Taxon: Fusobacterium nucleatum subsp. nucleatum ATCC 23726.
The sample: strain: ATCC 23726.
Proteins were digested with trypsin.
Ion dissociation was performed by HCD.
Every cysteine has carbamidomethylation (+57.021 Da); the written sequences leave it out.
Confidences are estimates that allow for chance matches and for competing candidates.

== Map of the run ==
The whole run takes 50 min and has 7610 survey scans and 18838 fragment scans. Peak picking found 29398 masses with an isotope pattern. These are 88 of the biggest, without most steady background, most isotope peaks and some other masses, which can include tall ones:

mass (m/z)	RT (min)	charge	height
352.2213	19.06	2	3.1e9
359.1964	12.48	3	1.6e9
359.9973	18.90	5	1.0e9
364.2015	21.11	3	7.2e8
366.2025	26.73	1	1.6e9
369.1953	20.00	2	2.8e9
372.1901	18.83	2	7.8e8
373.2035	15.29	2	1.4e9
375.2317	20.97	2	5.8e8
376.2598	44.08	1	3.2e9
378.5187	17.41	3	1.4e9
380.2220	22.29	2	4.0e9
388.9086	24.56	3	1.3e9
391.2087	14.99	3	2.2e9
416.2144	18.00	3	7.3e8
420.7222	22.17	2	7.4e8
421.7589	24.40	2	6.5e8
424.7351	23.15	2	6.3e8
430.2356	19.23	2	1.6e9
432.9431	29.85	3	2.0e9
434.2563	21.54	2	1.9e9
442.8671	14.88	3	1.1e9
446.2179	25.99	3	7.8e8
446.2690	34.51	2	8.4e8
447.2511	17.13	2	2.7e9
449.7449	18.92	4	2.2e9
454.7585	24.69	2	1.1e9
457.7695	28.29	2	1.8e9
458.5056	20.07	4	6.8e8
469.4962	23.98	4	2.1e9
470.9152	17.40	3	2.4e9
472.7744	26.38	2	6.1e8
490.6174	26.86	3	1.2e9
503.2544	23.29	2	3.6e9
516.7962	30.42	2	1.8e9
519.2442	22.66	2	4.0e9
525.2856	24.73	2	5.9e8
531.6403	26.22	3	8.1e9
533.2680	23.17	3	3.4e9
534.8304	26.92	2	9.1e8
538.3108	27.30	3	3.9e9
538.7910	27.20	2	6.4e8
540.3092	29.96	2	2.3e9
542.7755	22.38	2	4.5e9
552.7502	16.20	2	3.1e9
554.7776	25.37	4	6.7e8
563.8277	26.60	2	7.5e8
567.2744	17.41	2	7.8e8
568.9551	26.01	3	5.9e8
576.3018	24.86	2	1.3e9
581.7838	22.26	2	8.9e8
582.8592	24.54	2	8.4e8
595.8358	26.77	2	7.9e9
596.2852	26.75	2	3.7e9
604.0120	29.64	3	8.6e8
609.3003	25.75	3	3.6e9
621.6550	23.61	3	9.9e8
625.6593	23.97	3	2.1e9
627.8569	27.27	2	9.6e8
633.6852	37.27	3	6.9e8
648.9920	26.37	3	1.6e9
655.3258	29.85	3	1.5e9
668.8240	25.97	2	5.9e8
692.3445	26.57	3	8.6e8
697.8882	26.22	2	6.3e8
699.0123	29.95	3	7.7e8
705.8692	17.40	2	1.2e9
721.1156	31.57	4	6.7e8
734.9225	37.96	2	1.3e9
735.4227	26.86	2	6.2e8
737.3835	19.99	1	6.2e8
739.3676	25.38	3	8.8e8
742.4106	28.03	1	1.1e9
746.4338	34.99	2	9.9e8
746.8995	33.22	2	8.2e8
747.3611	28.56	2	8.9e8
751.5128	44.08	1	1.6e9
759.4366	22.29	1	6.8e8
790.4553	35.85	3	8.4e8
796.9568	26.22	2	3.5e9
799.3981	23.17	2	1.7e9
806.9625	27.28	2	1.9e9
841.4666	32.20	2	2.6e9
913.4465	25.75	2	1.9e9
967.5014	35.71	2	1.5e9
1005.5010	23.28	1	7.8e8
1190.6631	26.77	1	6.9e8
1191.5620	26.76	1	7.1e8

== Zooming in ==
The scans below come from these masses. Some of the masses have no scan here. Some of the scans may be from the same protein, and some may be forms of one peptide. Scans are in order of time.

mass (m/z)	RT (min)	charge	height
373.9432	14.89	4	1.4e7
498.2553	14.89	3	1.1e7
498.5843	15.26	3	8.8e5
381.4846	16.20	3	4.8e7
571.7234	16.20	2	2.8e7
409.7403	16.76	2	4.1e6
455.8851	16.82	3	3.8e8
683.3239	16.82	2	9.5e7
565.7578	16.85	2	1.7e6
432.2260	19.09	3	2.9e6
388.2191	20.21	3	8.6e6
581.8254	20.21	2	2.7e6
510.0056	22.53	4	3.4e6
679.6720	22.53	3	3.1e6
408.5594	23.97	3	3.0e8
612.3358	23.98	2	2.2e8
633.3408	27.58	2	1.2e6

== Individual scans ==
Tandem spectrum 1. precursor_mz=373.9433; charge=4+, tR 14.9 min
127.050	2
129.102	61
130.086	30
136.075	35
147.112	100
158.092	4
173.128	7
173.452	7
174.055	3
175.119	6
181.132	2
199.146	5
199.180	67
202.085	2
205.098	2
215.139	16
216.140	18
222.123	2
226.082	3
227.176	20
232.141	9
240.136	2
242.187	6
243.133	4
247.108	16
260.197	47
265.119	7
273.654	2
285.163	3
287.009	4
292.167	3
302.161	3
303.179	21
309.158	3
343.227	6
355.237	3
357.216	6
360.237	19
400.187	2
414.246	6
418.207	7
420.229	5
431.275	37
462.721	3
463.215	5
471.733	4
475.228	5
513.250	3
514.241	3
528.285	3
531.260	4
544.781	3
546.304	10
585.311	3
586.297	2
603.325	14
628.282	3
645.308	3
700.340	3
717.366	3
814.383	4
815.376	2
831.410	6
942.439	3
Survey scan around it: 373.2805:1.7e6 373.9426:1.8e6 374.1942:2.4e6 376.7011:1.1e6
Leading candidate: LEYKQNNGDAGRK (confidence 0.99)
Interpreted peaks:
127.050	2	n/a
129.102	61	y1-H2O
130.086	30	y1-NH3
136.075	35	Y immonium
147.112	100	y1
158.092	4	n/a
173.128	7	n/a
173.452	7	n/a
174.055	3	n/a
175.119	6	n/a
181.132	2	n/a
199.146	5	n/a
199.180	67	n/a
202.085	2	n/a
205.098	2	n/a
215.139	16	a2
216.140	18	y4++
222.123	2	n/a
226.082	3	n/a
227.176	20	n/a
232.141	9	n/a
240.136	2	n/a
242.187	6	n/a
243.133	4	b2
247.108	16	n/a
260.197	47	n/a
265.119	7	n/a
273.654	2	y5++
285.163	3	n/a
287.009	4	n/a
292.167	3	int YK
302.161	3	y6++
303.179	21	n/a
309.158	3	n/a
343.227	6	n/a
355.237	3	n/a
357.216	6	n/a
360.237	19	y3
400.187	2	n/a
414.246	6	y4-NH3
418.207	7	n/a
420.229	5	n/a
431.275	37	y4
462.721	3	n/a
463.215	5	n/a
471.733	4	n/a
475.228	5	n/a
513.250	3	n/a
514.241	3	n/a
528.285	3	y5-H2O
531.260	4	n/a
544.781	3	n/a
546.304	10	y5
585.311	3	y6-H2O
586.297	2	y6-NH3
603.325	14	y6
628.282	3	n/a
645.308	3	n/a
700.340	3	y7-NH3
717.366	3	y7
814.383	4	y8-NH3
815.376	2	n/a
831.410	6	y8
942.439	3	y9-NH3

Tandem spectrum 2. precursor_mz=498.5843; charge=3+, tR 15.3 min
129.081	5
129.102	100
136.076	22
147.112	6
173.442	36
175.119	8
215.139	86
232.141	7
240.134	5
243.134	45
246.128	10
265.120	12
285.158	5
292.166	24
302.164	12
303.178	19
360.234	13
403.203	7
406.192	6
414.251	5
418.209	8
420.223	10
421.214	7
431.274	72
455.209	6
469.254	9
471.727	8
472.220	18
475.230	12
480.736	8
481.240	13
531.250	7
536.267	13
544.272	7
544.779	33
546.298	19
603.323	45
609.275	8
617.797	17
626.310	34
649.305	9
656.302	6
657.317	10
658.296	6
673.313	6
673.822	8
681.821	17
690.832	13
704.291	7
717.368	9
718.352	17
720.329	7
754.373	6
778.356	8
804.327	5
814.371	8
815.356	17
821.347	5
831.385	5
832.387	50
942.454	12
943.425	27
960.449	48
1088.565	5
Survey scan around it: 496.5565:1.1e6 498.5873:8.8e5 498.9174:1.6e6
Against scan 1, the neutral mass is about 0.99 Da heavier. Shared peaks include scan 1's b2, y1, y3, y4, y5, y6 and y6++. Moved by the same mass: that scan's y7 to 718.352, y8 to 832.387.
Leading candidate: LEYKQNN[+0.9840]GDAGRK (confidence 0.98)
Interpreted peaks:
129.081	5	n/a
129.102	100	y1-H2O
136.076	22	Y immonium
147.112	6	y1
173.442	36	n/a
175.119	8	n/a
215.139	86	a2
232.141	7	n/a
240.134	5	n/a
243.134	45	b2
246.128	10	n/a
265.120	12	n/a
285.158	5	n/a
292.166	24	int YK
302.164	12	y6++
303.178	19	n/a
360.234	13	y3
403.203	7	n/a
406.192	6	b3
414.251	5	y4-NH3
418.209	8	n/a
420.223	10	int YKQ
421.214	7	n/a
431.274	72	y4
455.209	6	n/a
469.254	9	n/a
471.727	8	y9-H2O++
472.220	18	y9-NH3++
475.230	12	n/a
480.736	8	y9++
481.240	13	n/a
531.250	7	n/a
536.267	13	y10-NH3++
544.272	7	n/a
544.779	33	y10++
546.298	19	y5
603.323	45	y6
609.275	8	n/a
617.797	17	y11-NH3++
626.310	34	y11++
649.305	9	n/a
656.302	6	n/a
657.317	10	n/a
658.296	6	n/a
673.313	6	n/a
673.822	8	n/a
681.821	17	y12-H2O++
690.832	13	y12++
704.291	7	n/a
717.368	9	n/a
718.352	17	y7
720.329	7	n/a
754.373	6	n/a
778.356	8	n/a
804.327	5	n/a
814.371	8	y8-H2O
815.356	17	y8-NH3
821.347	5	n/a
831.385	5	n/a
832.387	50	y8
942.454	12	y9-H2O
943.425	27	y9-NH3
960.449	48	y9
1088.565	5	y10

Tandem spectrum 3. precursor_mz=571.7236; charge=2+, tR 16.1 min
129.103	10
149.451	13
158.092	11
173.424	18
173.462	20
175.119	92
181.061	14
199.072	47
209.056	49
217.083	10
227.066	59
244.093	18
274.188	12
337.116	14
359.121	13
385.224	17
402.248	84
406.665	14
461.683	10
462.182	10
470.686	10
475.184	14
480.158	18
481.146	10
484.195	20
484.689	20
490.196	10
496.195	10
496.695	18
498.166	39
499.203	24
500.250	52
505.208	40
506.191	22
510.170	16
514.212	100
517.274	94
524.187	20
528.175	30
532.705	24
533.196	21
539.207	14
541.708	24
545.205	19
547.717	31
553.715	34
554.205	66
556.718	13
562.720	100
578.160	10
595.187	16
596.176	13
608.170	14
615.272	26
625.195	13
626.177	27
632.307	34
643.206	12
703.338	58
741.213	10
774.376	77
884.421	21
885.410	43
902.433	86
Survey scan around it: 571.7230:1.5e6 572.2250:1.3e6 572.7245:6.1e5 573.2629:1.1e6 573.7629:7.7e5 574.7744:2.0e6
Leading candidate: DSQAADDQVR + a calcium ion in place of two protons (+37.947 Da) (site open) (confidence 0.90)
Interpreted peaks:
129.103	10	n/a
149.451	13	n/a
158.092	11	y1-NH3
173.424	18	n/a
173.462	20	n/a
175.119	92	y1
181.061	14	n/a
199.072	47	n/a
209.056	49	n/a
217.083	10	n/a
227.066	59	n/a
244.093	18	int DQ
274.188	12	y2
337.116	14	n/a
359.121	13	int DDQ
385.224	17	y3-NH3
402.248	84	y3
406.665	14	n/a
461.683	10	n/a
462.182	10	n/a
470.686	10	n/a
475.184	14	n/a
480.158	18	n/a
481.146	10	n/a
484.195	20	n/a
484.689	20	n/a
490.196	10	n/a
496.195	10	n/a
496.695	18	n/a
498.166	39	n/a
499.203	24	n/a
500.250	52	y4-NH3
505.208	40	n/a
506.191	22	n/a
510.170	16	n/a
514.212	100	n/a
517.274	94	y4
524.187	20	n/a
528.175	30	n/a
532.705	24	n/a
533.196	21	n/a
539.207	14	n/a
541.708	24	n/a
545.205	19	n/a
547.717	31	n/a
553.715	34	n/a
554.205	66	n/a
556.718	13	n/a
562.720	100	parent-H2O++
578.160	10	n/a
595.187	16	n/a
596.176	13	n/a
608.170	14	b6-H2O
615.272	26	y5-NH3
625.195	13	n/a
626.177	27	b6
632.307	34	y5
643.206	12	n/a
703.338	58	y6
741.213	10	n/a
774.376	77	y7
884.421	21	y8-H2O
885.410	43	y8-NH3
902.433	86	y8

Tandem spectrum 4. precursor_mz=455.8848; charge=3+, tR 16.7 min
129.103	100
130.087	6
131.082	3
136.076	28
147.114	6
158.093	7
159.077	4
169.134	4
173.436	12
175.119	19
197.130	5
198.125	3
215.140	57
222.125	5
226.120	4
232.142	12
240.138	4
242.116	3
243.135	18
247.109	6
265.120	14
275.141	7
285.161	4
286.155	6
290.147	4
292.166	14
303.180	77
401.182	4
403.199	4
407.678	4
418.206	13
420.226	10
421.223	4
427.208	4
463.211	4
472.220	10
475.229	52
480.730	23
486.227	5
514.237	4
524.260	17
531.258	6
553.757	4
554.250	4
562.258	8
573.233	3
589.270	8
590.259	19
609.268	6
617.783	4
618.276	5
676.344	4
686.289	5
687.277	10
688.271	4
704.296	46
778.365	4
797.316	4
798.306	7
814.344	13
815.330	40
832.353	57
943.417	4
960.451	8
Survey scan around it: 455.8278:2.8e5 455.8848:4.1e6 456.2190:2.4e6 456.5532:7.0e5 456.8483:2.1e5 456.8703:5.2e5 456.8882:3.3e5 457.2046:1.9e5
Compared with scan 2, this peptide measures about 128.10 Da lighter. Shared peaks include that scan's b2. Moved by the same mass: scan 2's y3 to 232.142 (y2 here), y4 to 303.180 (y3 here), y5 to 418.206 (y4 here), y6 to 475.229 (y5 here), y7 to 590.259 (y6 here).
Leading candidate: LEYKQNN[+0.9840]GDAGR (confidence 0.98)
Interpreted peaks:
129.103	100	n/a
130.087	6	n/a
131.082	3	n/a
136.076	28	Y immonium
147.114	6	n/a
158.093	7	y1-NH3
159.077	4	n/a
169.134	4	n/a
173.436	12	n/a
175.119	19	y1
197.130	5	n/a
198.125	3	n/a
215.140	57	a2
222.125	5	n/a
226.120	4	n/a
232.142	12	y2
240.138	4	n/a
242.116	3	n/a
243.135	18	b2
247.109	6	n/a
265.120	14	n/a
275.141	7	n/a
285.161	4	n/a
286.155	6	y3-NH3
290.147	4	n/a
292.166	14	int YK
303.180	77	y3
401.182	4	y4-NH3
403.199	4	n/a
407.678	4	y8-H2O++
418.206	13	y4
420.226	10	int YKQ
421.223	4	n/a
427.208	4	n/a
463.211	4	n/a
472.220	10	y9-NH3++
475.229	52	y5
480.730	23	y9++
486.227	5	n/a
514.237	4	n/a
524.260	17	n/a
531.258	6	n/a
553.757	4	y10-NH3++
554.250	4	n/a
562.258	8	y10++
573.233	3	y6-NH3
589.270	8	n/a
590.259	19	y6
609.268	6	n/a
617.783	4	y11-H2O++
618.276	5	y11-NH3++
676.344	4	n/a
686.289	5	y7-H2O
687.277	10	y7-NH3
688.271	4	n/a
704.296	46	y7
778.365	4	n/a
797.316	4	n/a
798.306	7	n/a
814.344	13	y8-H2O
815.330	40	y8-NH3
832.353	57	y8
943.417	4	y9-NH3
960.451	8	y9

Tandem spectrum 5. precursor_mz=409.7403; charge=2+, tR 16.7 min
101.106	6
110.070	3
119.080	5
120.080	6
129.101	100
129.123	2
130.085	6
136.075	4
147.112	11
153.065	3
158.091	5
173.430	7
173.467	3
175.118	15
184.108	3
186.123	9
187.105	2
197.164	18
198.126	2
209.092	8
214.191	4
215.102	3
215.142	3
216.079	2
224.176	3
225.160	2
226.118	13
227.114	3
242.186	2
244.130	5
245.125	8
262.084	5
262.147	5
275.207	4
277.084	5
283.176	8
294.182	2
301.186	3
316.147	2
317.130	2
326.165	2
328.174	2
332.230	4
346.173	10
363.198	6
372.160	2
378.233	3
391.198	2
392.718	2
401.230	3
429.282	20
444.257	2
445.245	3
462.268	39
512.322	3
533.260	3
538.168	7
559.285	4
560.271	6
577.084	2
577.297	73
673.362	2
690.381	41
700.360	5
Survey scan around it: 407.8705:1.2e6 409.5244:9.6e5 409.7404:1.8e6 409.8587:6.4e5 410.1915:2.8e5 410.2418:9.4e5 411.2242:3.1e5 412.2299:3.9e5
Leading candidate: KIDVTSR (confidence 0.99)
Interpreted peaks:
101.106	6	a1
110.070	3	n/a
119.080	5	n/a
120.080	6	n/a
129.101	100	n/a
129.123	2	n/a
130.085	6	n/a
136.075	4	n/a
147.112	11	n/a
153.065	3	n/a
158.091	5	y1-NH3
173.430	7	n/a
173.467	3	n/a
175.118	15	y1
184.108	3	n/a
186.123	9	n/a
187.105	2	int DV-CO
197.164	18	n/a
198.126	2	n/a
209.092	8	n/a
214.191	4	a2
215.102	3	int DV
215.142	3	n/a
216.079	2	n/a
224.176	3	b2-H2O
225.160	2	b2-NH3
226.118	13	n/a
227.114	3	n/a
242.186	2	b2
244.130	5	n/a
245.125	8	y2-NH3
262.084	5	n/a
262.147	5	y2
275.207	4	n/a
277.084	5	n/a
283.176	8	n/a
294.182	2	n/a
301.186	3	n/a
316.147	2	n/a
317.130	2	n/a
326.165	2	n/a
328.174	2	n/a
332.230	4	n/a
346.173	10	y3-NH3
363.198	6	y3
372.160	2	n/a
378.233	3	n/a
391.198	2	n/a
392.718	2	n/a
401.230	3	parent-NH3++
429.282	20	n/a
444.257	2	y4-H2O
445.245	3	y4-NH3
462.268	39	y4
512.322	3	n/a
533.260	3	n/a
538.168	7	n/a
559.285	4	y5-H2O
560.271	6	y5-NH3
577.084	2	n/a
577.297	73	y5
673.362	2	y6-NH3
690.381	41	y6
700.360	5	n/a

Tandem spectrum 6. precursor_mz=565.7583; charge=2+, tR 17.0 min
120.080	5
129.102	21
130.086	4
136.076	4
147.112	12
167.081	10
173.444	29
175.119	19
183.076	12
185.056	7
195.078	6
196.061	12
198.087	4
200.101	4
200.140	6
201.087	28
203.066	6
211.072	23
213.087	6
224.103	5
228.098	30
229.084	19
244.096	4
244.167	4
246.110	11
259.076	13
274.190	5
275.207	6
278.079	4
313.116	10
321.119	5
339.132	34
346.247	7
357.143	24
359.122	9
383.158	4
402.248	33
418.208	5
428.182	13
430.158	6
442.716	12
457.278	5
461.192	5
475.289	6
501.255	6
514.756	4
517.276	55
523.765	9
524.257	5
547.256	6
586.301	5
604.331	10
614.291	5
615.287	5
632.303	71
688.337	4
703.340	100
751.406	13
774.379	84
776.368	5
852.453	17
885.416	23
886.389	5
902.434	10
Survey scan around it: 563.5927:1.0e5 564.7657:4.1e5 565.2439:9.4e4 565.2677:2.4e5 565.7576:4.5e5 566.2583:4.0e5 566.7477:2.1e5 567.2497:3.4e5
Relative to scan 3, the neutral mass is about 11.93 Da lighter. Shared peaks include that scan's y1, y2, y3, y4, y5, y6, y7 and y8.
Leading candidate: [+26.0157]-DSQAADDQVR (confidence 0.90)
Interpreted peaks:
120.080	5	n/a
129.102	21	n/a
130.086	4	n/a
136.076	4	n/a
147.112	12	n/a
167.081	10	n/a
173.444	29	n/a
175.119	19	y1
183.076	12	n/a
185.056	7	n/a
195.078	6	n/a
196.061	12	n/a
198.087	4	n/a
200.101	4	n/a
200.140	6	n/a
201.087	28	a2
203.066	6	n/a
211.072	23	b2-H2O
213.087	6	n/a
224.103	5	n/a
228.098	30	n/a
229.084	19	b2
244.096	4	int DQ
244.167	4	n/a
246.110	11	n/a
259.076	13	n/a
274.190	5	y2
275.207	6	n/a
278.079	4	n/a
313.116	10	n/a
321.119	5	n/a
339.132	34	b3-H2O
346.247	7	n/a
357.143	24	b3
359.122	9	int DDQ
383.158	4	n/a
402.248	33	y3
418.208	5	n/a
428.182	13	b4
430.158	6	int ADDQ
442.716	12	y8-H2O++
457.278	5	n/a
461.192	5	n/a
475.289	6	n/a
501.255	6	n/a
514.756	4	n/a
517.276	55	y4
523.765	9	n/a
524.257	5	n/a
547.256	6	n/a
586.301	5	n/a
604.331	10	n/a
614.291	5	y5-H2O
615.287	5	n/a
632.303	71	y5
688.337	4	n/a
703.340	100	y6
751.406	13	n/a
774.379	84	y7
776.368	5	n/a
852.453	17	n/a
885.416	23	y8-NH3
886.389	5	n/a
902.434	10	y8

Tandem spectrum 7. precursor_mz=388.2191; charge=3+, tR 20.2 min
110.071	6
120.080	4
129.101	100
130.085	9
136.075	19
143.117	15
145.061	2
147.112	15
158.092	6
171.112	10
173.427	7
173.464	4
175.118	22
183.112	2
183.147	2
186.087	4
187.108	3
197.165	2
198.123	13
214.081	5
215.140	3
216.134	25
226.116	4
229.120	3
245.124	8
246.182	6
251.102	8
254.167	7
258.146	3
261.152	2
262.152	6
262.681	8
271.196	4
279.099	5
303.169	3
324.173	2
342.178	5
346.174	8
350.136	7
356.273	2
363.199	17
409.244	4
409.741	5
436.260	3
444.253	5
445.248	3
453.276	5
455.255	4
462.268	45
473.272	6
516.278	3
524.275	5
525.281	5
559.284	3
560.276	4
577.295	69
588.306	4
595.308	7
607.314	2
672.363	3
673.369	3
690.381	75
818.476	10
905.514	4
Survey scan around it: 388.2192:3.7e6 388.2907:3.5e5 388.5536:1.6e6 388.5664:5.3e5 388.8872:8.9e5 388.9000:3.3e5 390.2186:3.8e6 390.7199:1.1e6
Against scan 5, the neutral mass is about 344.17 Da heavier. The peaks in common include that scan's y1, y2, y3, y4, y5 and y6.
Leading candidate: LGSSKIDVTSR (confidence 0.99)
Interpreted peaks:
110.071	6	n/a
120.080	4	n/a
129.101	100	n/a
130.085	9	n/a
136.075	19	n/a
143.117	15	a2
145.061	2	int GS
147.112	15	n/a
158.092	6	y1-NH3
171.112	10	b2
173.427	7	n/a
173.464	4	n/a
175.118	22	y1
183.112	2	n/a
183.147	2	n/a
186.087	4	n/a
187.108	3	n/a
197.165	2	n/a
198.123	13	int SK-H2O
214.081	5	n/a
215.140	3	n/a
216.134	25	int SK
226.116	4	n/a
229.120	3	int ID
245.124	8	y2-NH3
246.182	6	n/a
251.102	8	n/a
254.167	7	n/a
258.146	3	b3
261.152	2	n/a
262.152	6	y2
262.681	8	n/a
271.196	4	n/a
279.099	5	n/a
303.169	3	int SSK
324.173	2	n/a
342.178	5	n/a
346.174	8	y3-NH3
350.136	7	n/a
356.273	2	n/a
363.199	17	y3
409.244	4	n/a
409.741	5	y7++
436.260	3	n/a
444.253	5	y4-H2O
445.248	3	y4-NH3
453.276	5	n/a
455.255	4	b5-H2O
462.268	45	y4
473.272	6	b5
516.278	3	y10-H2O++
524.275	5	n/a
525.281	5	y10++
559.284	3	y5-H2O
560.276	4	y5-NH3
577.295	69	y5
588.306	4	n/a
595.308	7	n/a
607.314	2	n/a
672.363	3	y6-H2O
673.369	3	n/a
690.381	75	y6
818.476	10	y7
905.514	4	y8

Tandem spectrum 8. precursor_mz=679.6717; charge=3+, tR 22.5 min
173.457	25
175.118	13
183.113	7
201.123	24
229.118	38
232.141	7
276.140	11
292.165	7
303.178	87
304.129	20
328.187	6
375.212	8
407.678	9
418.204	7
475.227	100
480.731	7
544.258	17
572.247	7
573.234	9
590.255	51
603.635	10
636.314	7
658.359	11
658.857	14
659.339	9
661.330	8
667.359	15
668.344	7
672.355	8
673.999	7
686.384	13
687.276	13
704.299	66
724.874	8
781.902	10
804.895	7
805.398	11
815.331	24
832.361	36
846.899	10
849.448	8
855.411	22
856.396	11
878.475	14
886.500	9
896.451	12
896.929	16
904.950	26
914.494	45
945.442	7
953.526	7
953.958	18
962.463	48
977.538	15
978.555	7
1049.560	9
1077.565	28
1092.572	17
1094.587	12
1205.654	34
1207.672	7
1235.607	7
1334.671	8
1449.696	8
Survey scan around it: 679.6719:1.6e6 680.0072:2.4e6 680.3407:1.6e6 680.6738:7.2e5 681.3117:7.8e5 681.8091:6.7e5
Against scan 4, the neutral mass is about 671.36 Da heavier. The peaks in common include that scan's y2, y3, y4, y5, y6, y7, y8 and y9++. Shifted by that mass: scan 4's b2 to 914.494 (b8 here).
Leading candidate: IDVTSRLEYKQNN[+0.9840]GDAGR (confidence 0.98)
Interpreted peaks:
173.457	25	n/a
175.118	13	y1
183.113	7	n/a
201.123	24	a2
229.118	38	b2
232.141	7	y2
276.140	11	n/a
292.165	7	int YK
303.178	87	y3
304.129	20	n/a
328.187	6	b3
375.212	8	n/a
407.678	9	y8-H2O++
418.204	7	y4
475.227	100	y5
480.731	7	y9++
544.258	17	n/a
572.247	7	y6-H2O
573.234	9	y6-NH3
590.255	51	y6
603.635	10	y16+++
636.314	7	n/a
658.359	11	b11-H2O++
658.857	14	b11-NH3++
659.339	9	n/a
661.330	8	n/a
667.359	15	b11++
668.344	7	n/a
672.355	8	n/a
673.999	7	parent-NH3+++
686.384	13	n/a
687.276	13	y7-NH3
704.299	66	y7
724.874	8	n/a
781.902	10	b13++
804.895	7	y14++
805.398	11	y14++ 13C
815.331	24	y8-NH3
832.361	36	y8
846.899	10	y15-NH3++
849.448	8	n/a
855.411	22	y15++
856.396	11	n/a
878.475	14	n/a
886.500	9	a8
896.451	12	y16-NH3++
896.929	16	n/a
904.950	26	y16++
914.494	45	b8
945.442	7	n/a
953.526	7	n/a
953.958	18	y17-NH3++
962.463	48	y17++
977.538	15	n/a
978.555	7	n/a
1049.560	9	a9
1077.565	28	b9
1092.572	17	n/a
1094.587	12	n/a
1205.654	34	b10
1207.672	7	n/a
1235.607	7	n/a
1334.671	8	n/a
1449.696	8	n/a

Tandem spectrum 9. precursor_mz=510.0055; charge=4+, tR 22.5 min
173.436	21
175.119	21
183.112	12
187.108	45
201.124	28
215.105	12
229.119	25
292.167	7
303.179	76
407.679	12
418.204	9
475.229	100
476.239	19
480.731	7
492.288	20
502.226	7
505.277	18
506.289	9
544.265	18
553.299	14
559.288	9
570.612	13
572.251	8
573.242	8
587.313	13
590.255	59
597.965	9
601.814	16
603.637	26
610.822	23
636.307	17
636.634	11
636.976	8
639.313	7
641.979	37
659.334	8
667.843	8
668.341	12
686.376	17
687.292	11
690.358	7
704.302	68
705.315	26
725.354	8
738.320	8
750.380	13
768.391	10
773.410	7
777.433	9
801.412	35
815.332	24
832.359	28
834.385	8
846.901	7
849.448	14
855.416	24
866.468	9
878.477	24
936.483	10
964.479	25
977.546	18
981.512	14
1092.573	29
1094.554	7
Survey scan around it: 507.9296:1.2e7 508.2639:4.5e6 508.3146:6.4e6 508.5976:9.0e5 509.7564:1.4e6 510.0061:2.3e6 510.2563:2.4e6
Same neutral mass as scan 8, at another charge and at about the same time. Shared peaks include that scan's y4, y5, y6, y7, y8, y9++, y15++ and y16+++.
Leading candidate: IDVTSRLEYKQNN[+0.9840]GDAGR (confidence 0.98)
Interpreted peaks:
173.436	21	n/a
175.119	21	y1
183.112	12	n/a
187.108	45	int DV-CO
201.124	28	a2
215.105	12	int DV
229.119	25	b2
292.167	7	int YK
303.179	76	y3
407.679	12	y8-H2O++
418.204	9	y4
475.229	100	y5
476.239	19	n/a
480.731	7	y9++
492.288	20	n/a
502.226	7	n/a
505.277	18	n/a
506.289	9	n/a
544.265	18	n/a
553.299	14	n/a
559.288	9	n/a
570.612	13	y15+++
572.251	8	y6-H2O
573.242	8	n/a
587.313	13	n/a
590.255	59	y6
597.965	9	n/a
601.814	16	n/a
603.637	26	y16+++
610.822	23	n/a
636.307	17	n/a
636.634	11	n/a
636.976	8	n/a
639.313	7	n/a
641.979	37	y17+++
659.334	8	n/a
667.843	8	n/a
668.341	12	n/a
686.376	17	n/a
687.292	11	n/a
690.358	7	n/a
704.302	68	y7
705.315	26	n/a
725.354	8	n/a
738.320	8	n/a
750.380	13	n/a
768.391	10	n/a
773.410	7	n/a
777.433	9	n/a
801.412	35	b14-H2O++
815.332	24	y8-NH3
832.359	28	y8
834.385	8	n/a
846.901	7	y15-NH3++
849.448	14	n/a
855.416	24	y15++
866.468	9	n/a
878.477	24	n/a
936.483	10	n/a
964.479	25	n/a
977.546	18	n/a
981.512	14	n/a
1092.573	29	n/a
1094.554	7	n/a

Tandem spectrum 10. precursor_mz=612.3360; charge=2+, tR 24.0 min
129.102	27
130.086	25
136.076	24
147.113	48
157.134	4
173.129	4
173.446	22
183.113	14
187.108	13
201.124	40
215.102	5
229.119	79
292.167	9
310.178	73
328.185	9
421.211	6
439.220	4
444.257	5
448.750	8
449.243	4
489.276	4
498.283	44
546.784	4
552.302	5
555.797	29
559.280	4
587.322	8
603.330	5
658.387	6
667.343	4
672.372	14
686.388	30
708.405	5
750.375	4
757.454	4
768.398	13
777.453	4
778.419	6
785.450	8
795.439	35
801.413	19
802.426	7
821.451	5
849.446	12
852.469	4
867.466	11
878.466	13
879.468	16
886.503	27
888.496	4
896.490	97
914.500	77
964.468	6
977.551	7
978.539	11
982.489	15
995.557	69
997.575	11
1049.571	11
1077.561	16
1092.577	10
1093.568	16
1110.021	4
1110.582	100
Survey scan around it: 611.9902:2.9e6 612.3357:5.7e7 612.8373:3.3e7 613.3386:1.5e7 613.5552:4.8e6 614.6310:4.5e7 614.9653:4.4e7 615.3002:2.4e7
Relative to scan 8, this peptide measures about 813.34 Da lighter. Shared peaks include that scan's b2, b3, b8 and b9. Shifted by that mass, divided by the ion's charge: scan 8's y15++ to 448.750 (y7++ here), y16++ to 498.283 (y8++ here), y17++ to 555.797 (y9++ here).
Leading candidate: IDVTSRLEYK (confidence 0.99)
Interpreted peaks:
129.102	27	y1-H2O
130.086	25	y1-NH3
136.076	24	Y immonium
147.113	48	y1
157.134	4	n/a
173.129	4	n/a
173.446	22	n/a
183.113	14	n/a
187.108	13	int DV-CO
201.124	40	a2
215.102	5	int DV
229.119	79	b2
292.167	9	y2-H2O
310.178	73	y2
328.185	9	b3
421.211	6	y3-H2O
439.220	4	y3
444.257	5	int VTSR
448.750	8	y7++
449.243	4	b8-NH3++
489.276	4	y8-H2O++
498.283	44	y8++
546.784	4	y9-H2O++
552.302	5	y4
555.797	29	y9++
559.280	4	n/a
587.322	8	n/a
603.330	5	parent-H2O++
658.387	6	n/a
667.343	4	n/a
672.372	14	b6
686.388	30	n/a
708.405	5	y5
750.375	4	n/a
757.454	4	n/a
768.398	13	n/a
777.453	4	n/a
778.419	6	y6-NH3
785.450	8	b7
795.439	35	y6
801.413	19	n/a
802.426	7	n/a
821.451	5	n/a
849.446	12	n/a
852.469	4	n/a
867.466	11	n/a
878.466	13	y7-H2O
879.468	16	y7-NH3
886.503	27	a8
888.496	4	n/a
896.490	97	y7
914.500	77	b8
964.468	6	n/a
977.551	7	y8-H2O
978.539	11	y8-NH3
982.489	15	n/a
995.557	69	y8
997.575	11	n/a
1049.571	11	a9
1077.561	16	b9
1092.577	10	y9-H2O
1093.568	16	y9-NH3
1110.021	4	n/a
1110.582	100	y9

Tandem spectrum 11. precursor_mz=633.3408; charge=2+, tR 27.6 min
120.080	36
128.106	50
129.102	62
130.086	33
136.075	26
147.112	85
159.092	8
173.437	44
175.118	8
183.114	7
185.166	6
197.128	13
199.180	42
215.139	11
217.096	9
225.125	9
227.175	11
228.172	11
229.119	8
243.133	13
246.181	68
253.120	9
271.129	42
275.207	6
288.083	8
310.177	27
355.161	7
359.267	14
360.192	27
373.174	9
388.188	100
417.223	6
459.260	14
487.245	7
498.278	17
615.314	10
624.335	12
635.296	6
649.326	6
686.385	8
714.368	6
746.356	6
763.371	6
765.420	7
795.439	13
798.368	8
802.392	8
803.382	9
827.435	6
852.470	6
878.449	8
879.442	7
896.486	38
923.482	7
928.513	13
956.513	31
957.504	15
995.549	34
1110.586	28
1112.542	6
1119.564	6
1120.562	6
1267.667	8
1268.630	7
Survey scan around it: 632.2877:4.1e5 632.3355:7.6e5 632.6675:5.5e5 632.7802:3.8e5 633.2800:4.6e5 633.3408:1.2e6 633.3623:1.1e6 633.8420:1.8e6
Compared with scan 10, the neutral mass is about 42.01 Da heavier. The peaks in common include that scan's y1, y2, y6, y7, y8, y8++ and y9. Shifted by that mass: that scan's b2 to 271.129, b6 to 714.368, b8 to 956.513, b9 to 1119.564.
Leading candidate: [+42.0106]-IDVTSRLEYK (confidence 0.80)
Interpreted peaks:
120.080	36	n/a
128.106	50	a1
129.102	62	y1-H2O
130.086	33	y1-NH3
136.075	26	Y immonium
147.112	85	y1
159.092	8	n/a
173.437	44	n/a
175.118	8	n/a
183.114	7	n/a
185.166	6	n/a
197.128	13	n/a
199.180	42	n/a
215.139	11	n/a
217.096	9	n/a
225.125	9	n/a
227.175	11	n/a
228.172	11	n/a
229.119	8	n/a
243.133	13	a2
246.181	68	n/a
253.120	9	b2-H2O
271.129	42	b2
275.207	6	n/a
288.083	8	n/a
310.177	27	y2
355.161	7	n/a
359.267	14	n/a
360.192	27	n/a
373.174	9	n/a
388.188	100	n/a
417.223	6	n/a
459.260	14	n/a
487.245	7	n/a
498.278	17	y8++
615.314	10	n/a
624.335	12	parent-H2O++
635.296	6	n/a
649.326	6	n/a
686.385	8	a6
714.368	6	b6
746.356	6	n/a
763.371	6	n/a
765.420	7	n/a
795.439	13	y6
798.368	8	n/a
802.392	8	n/a
803.382	9	n/a
827.435	6	n/a
852.470	6	n/a
878.449	8	n/a
879.442	7	y7-NH3
896.486	38	y7
923.482	7	n/a
928.513	13	a8
956.513	31	b8
957.504	15	n/a
995.549	34	y8
1110.586	28	y9
1112.542	6	n/a
1119.564	6	b9
1120.562	6	b9 13C
1267.667	8	n/a
1268.630	7	n/a

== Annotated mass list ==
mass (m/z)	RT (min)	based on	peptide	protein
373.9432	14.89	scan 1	LEYKQNNGDAGRK	Major outer membrane protein (D5RCR8)
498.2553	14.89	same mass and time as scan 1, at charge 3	LEYKQNNGDAGRK	Major outer membrane protein (D5RCR8)
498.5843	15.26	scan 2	LEYKQNN[+0.9840]GDAGRK	Major outer membrane protein (D5RCR8)
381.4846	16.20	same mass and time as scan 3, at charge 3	DSQAADDQVR plus a calcium ion in place of two protons (+37.947 Da), site not determined	Major outer membrane protein (D5RCR8)
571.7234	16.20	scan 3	DSQAADDQVR plus a calcium ion in place of two protons (+37.947 Da), site not determined	Major outer membrane protein (D5RCR8)
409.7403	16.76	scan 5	KIDVTSR	Major outer membrane protein (D5RCR8)
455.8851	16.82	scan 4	LEYKQNN[+0.9840]GDAGR	Major outer membrane protein (D5RCR8)
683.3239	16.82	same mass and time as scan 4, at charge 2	LEYKQNN[+0.9840]GDAGR	Major outer membrane protein (D5RCR8)
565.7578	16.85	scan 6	[+26.0157]-DSQAADDQVR	Major outer membrane protein (D5RCR8)
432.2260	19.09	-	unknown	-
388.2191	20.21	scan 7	LGSSKIDVTSR	Major outer membrane protein (D5RCR8)
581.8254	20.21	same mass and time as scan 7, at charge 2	LGSSKIDVTSR	Major outer membrane protein (D5RCR8)
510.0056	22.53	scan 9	IDVTSRLEYKQNN[+0.9840]GDAGR	Major outer membrane protein (D5RCR8)
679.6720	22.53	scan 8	IDVTSRLEYKQNN[+0.9840]GDAGR	Major outer membrane protein (D5RCR8)
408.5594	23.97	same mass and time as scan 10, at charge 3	IDVTSRLEYK	Major outer membrane protein (D5RCR8)
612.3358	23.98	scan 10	IDVTSRLEYK	Major outer membrane protein (D5RCR8)
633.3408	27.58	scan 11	[+42.0106]-IDVTSRLEYK (uncertain)	Major outer membrane protein (D5RCR8), if the peptide is right

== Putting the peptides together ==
- Scans 1, 2, 3, 4, 5, 6, 7, 8, 9 and 10: 7 peptides of Major outer membrane protein (HMPREF0397_1003, D5RCR8). These scans cover residues 123-132 and 142-165 of its 368 residues. Scan 11 may belong here too.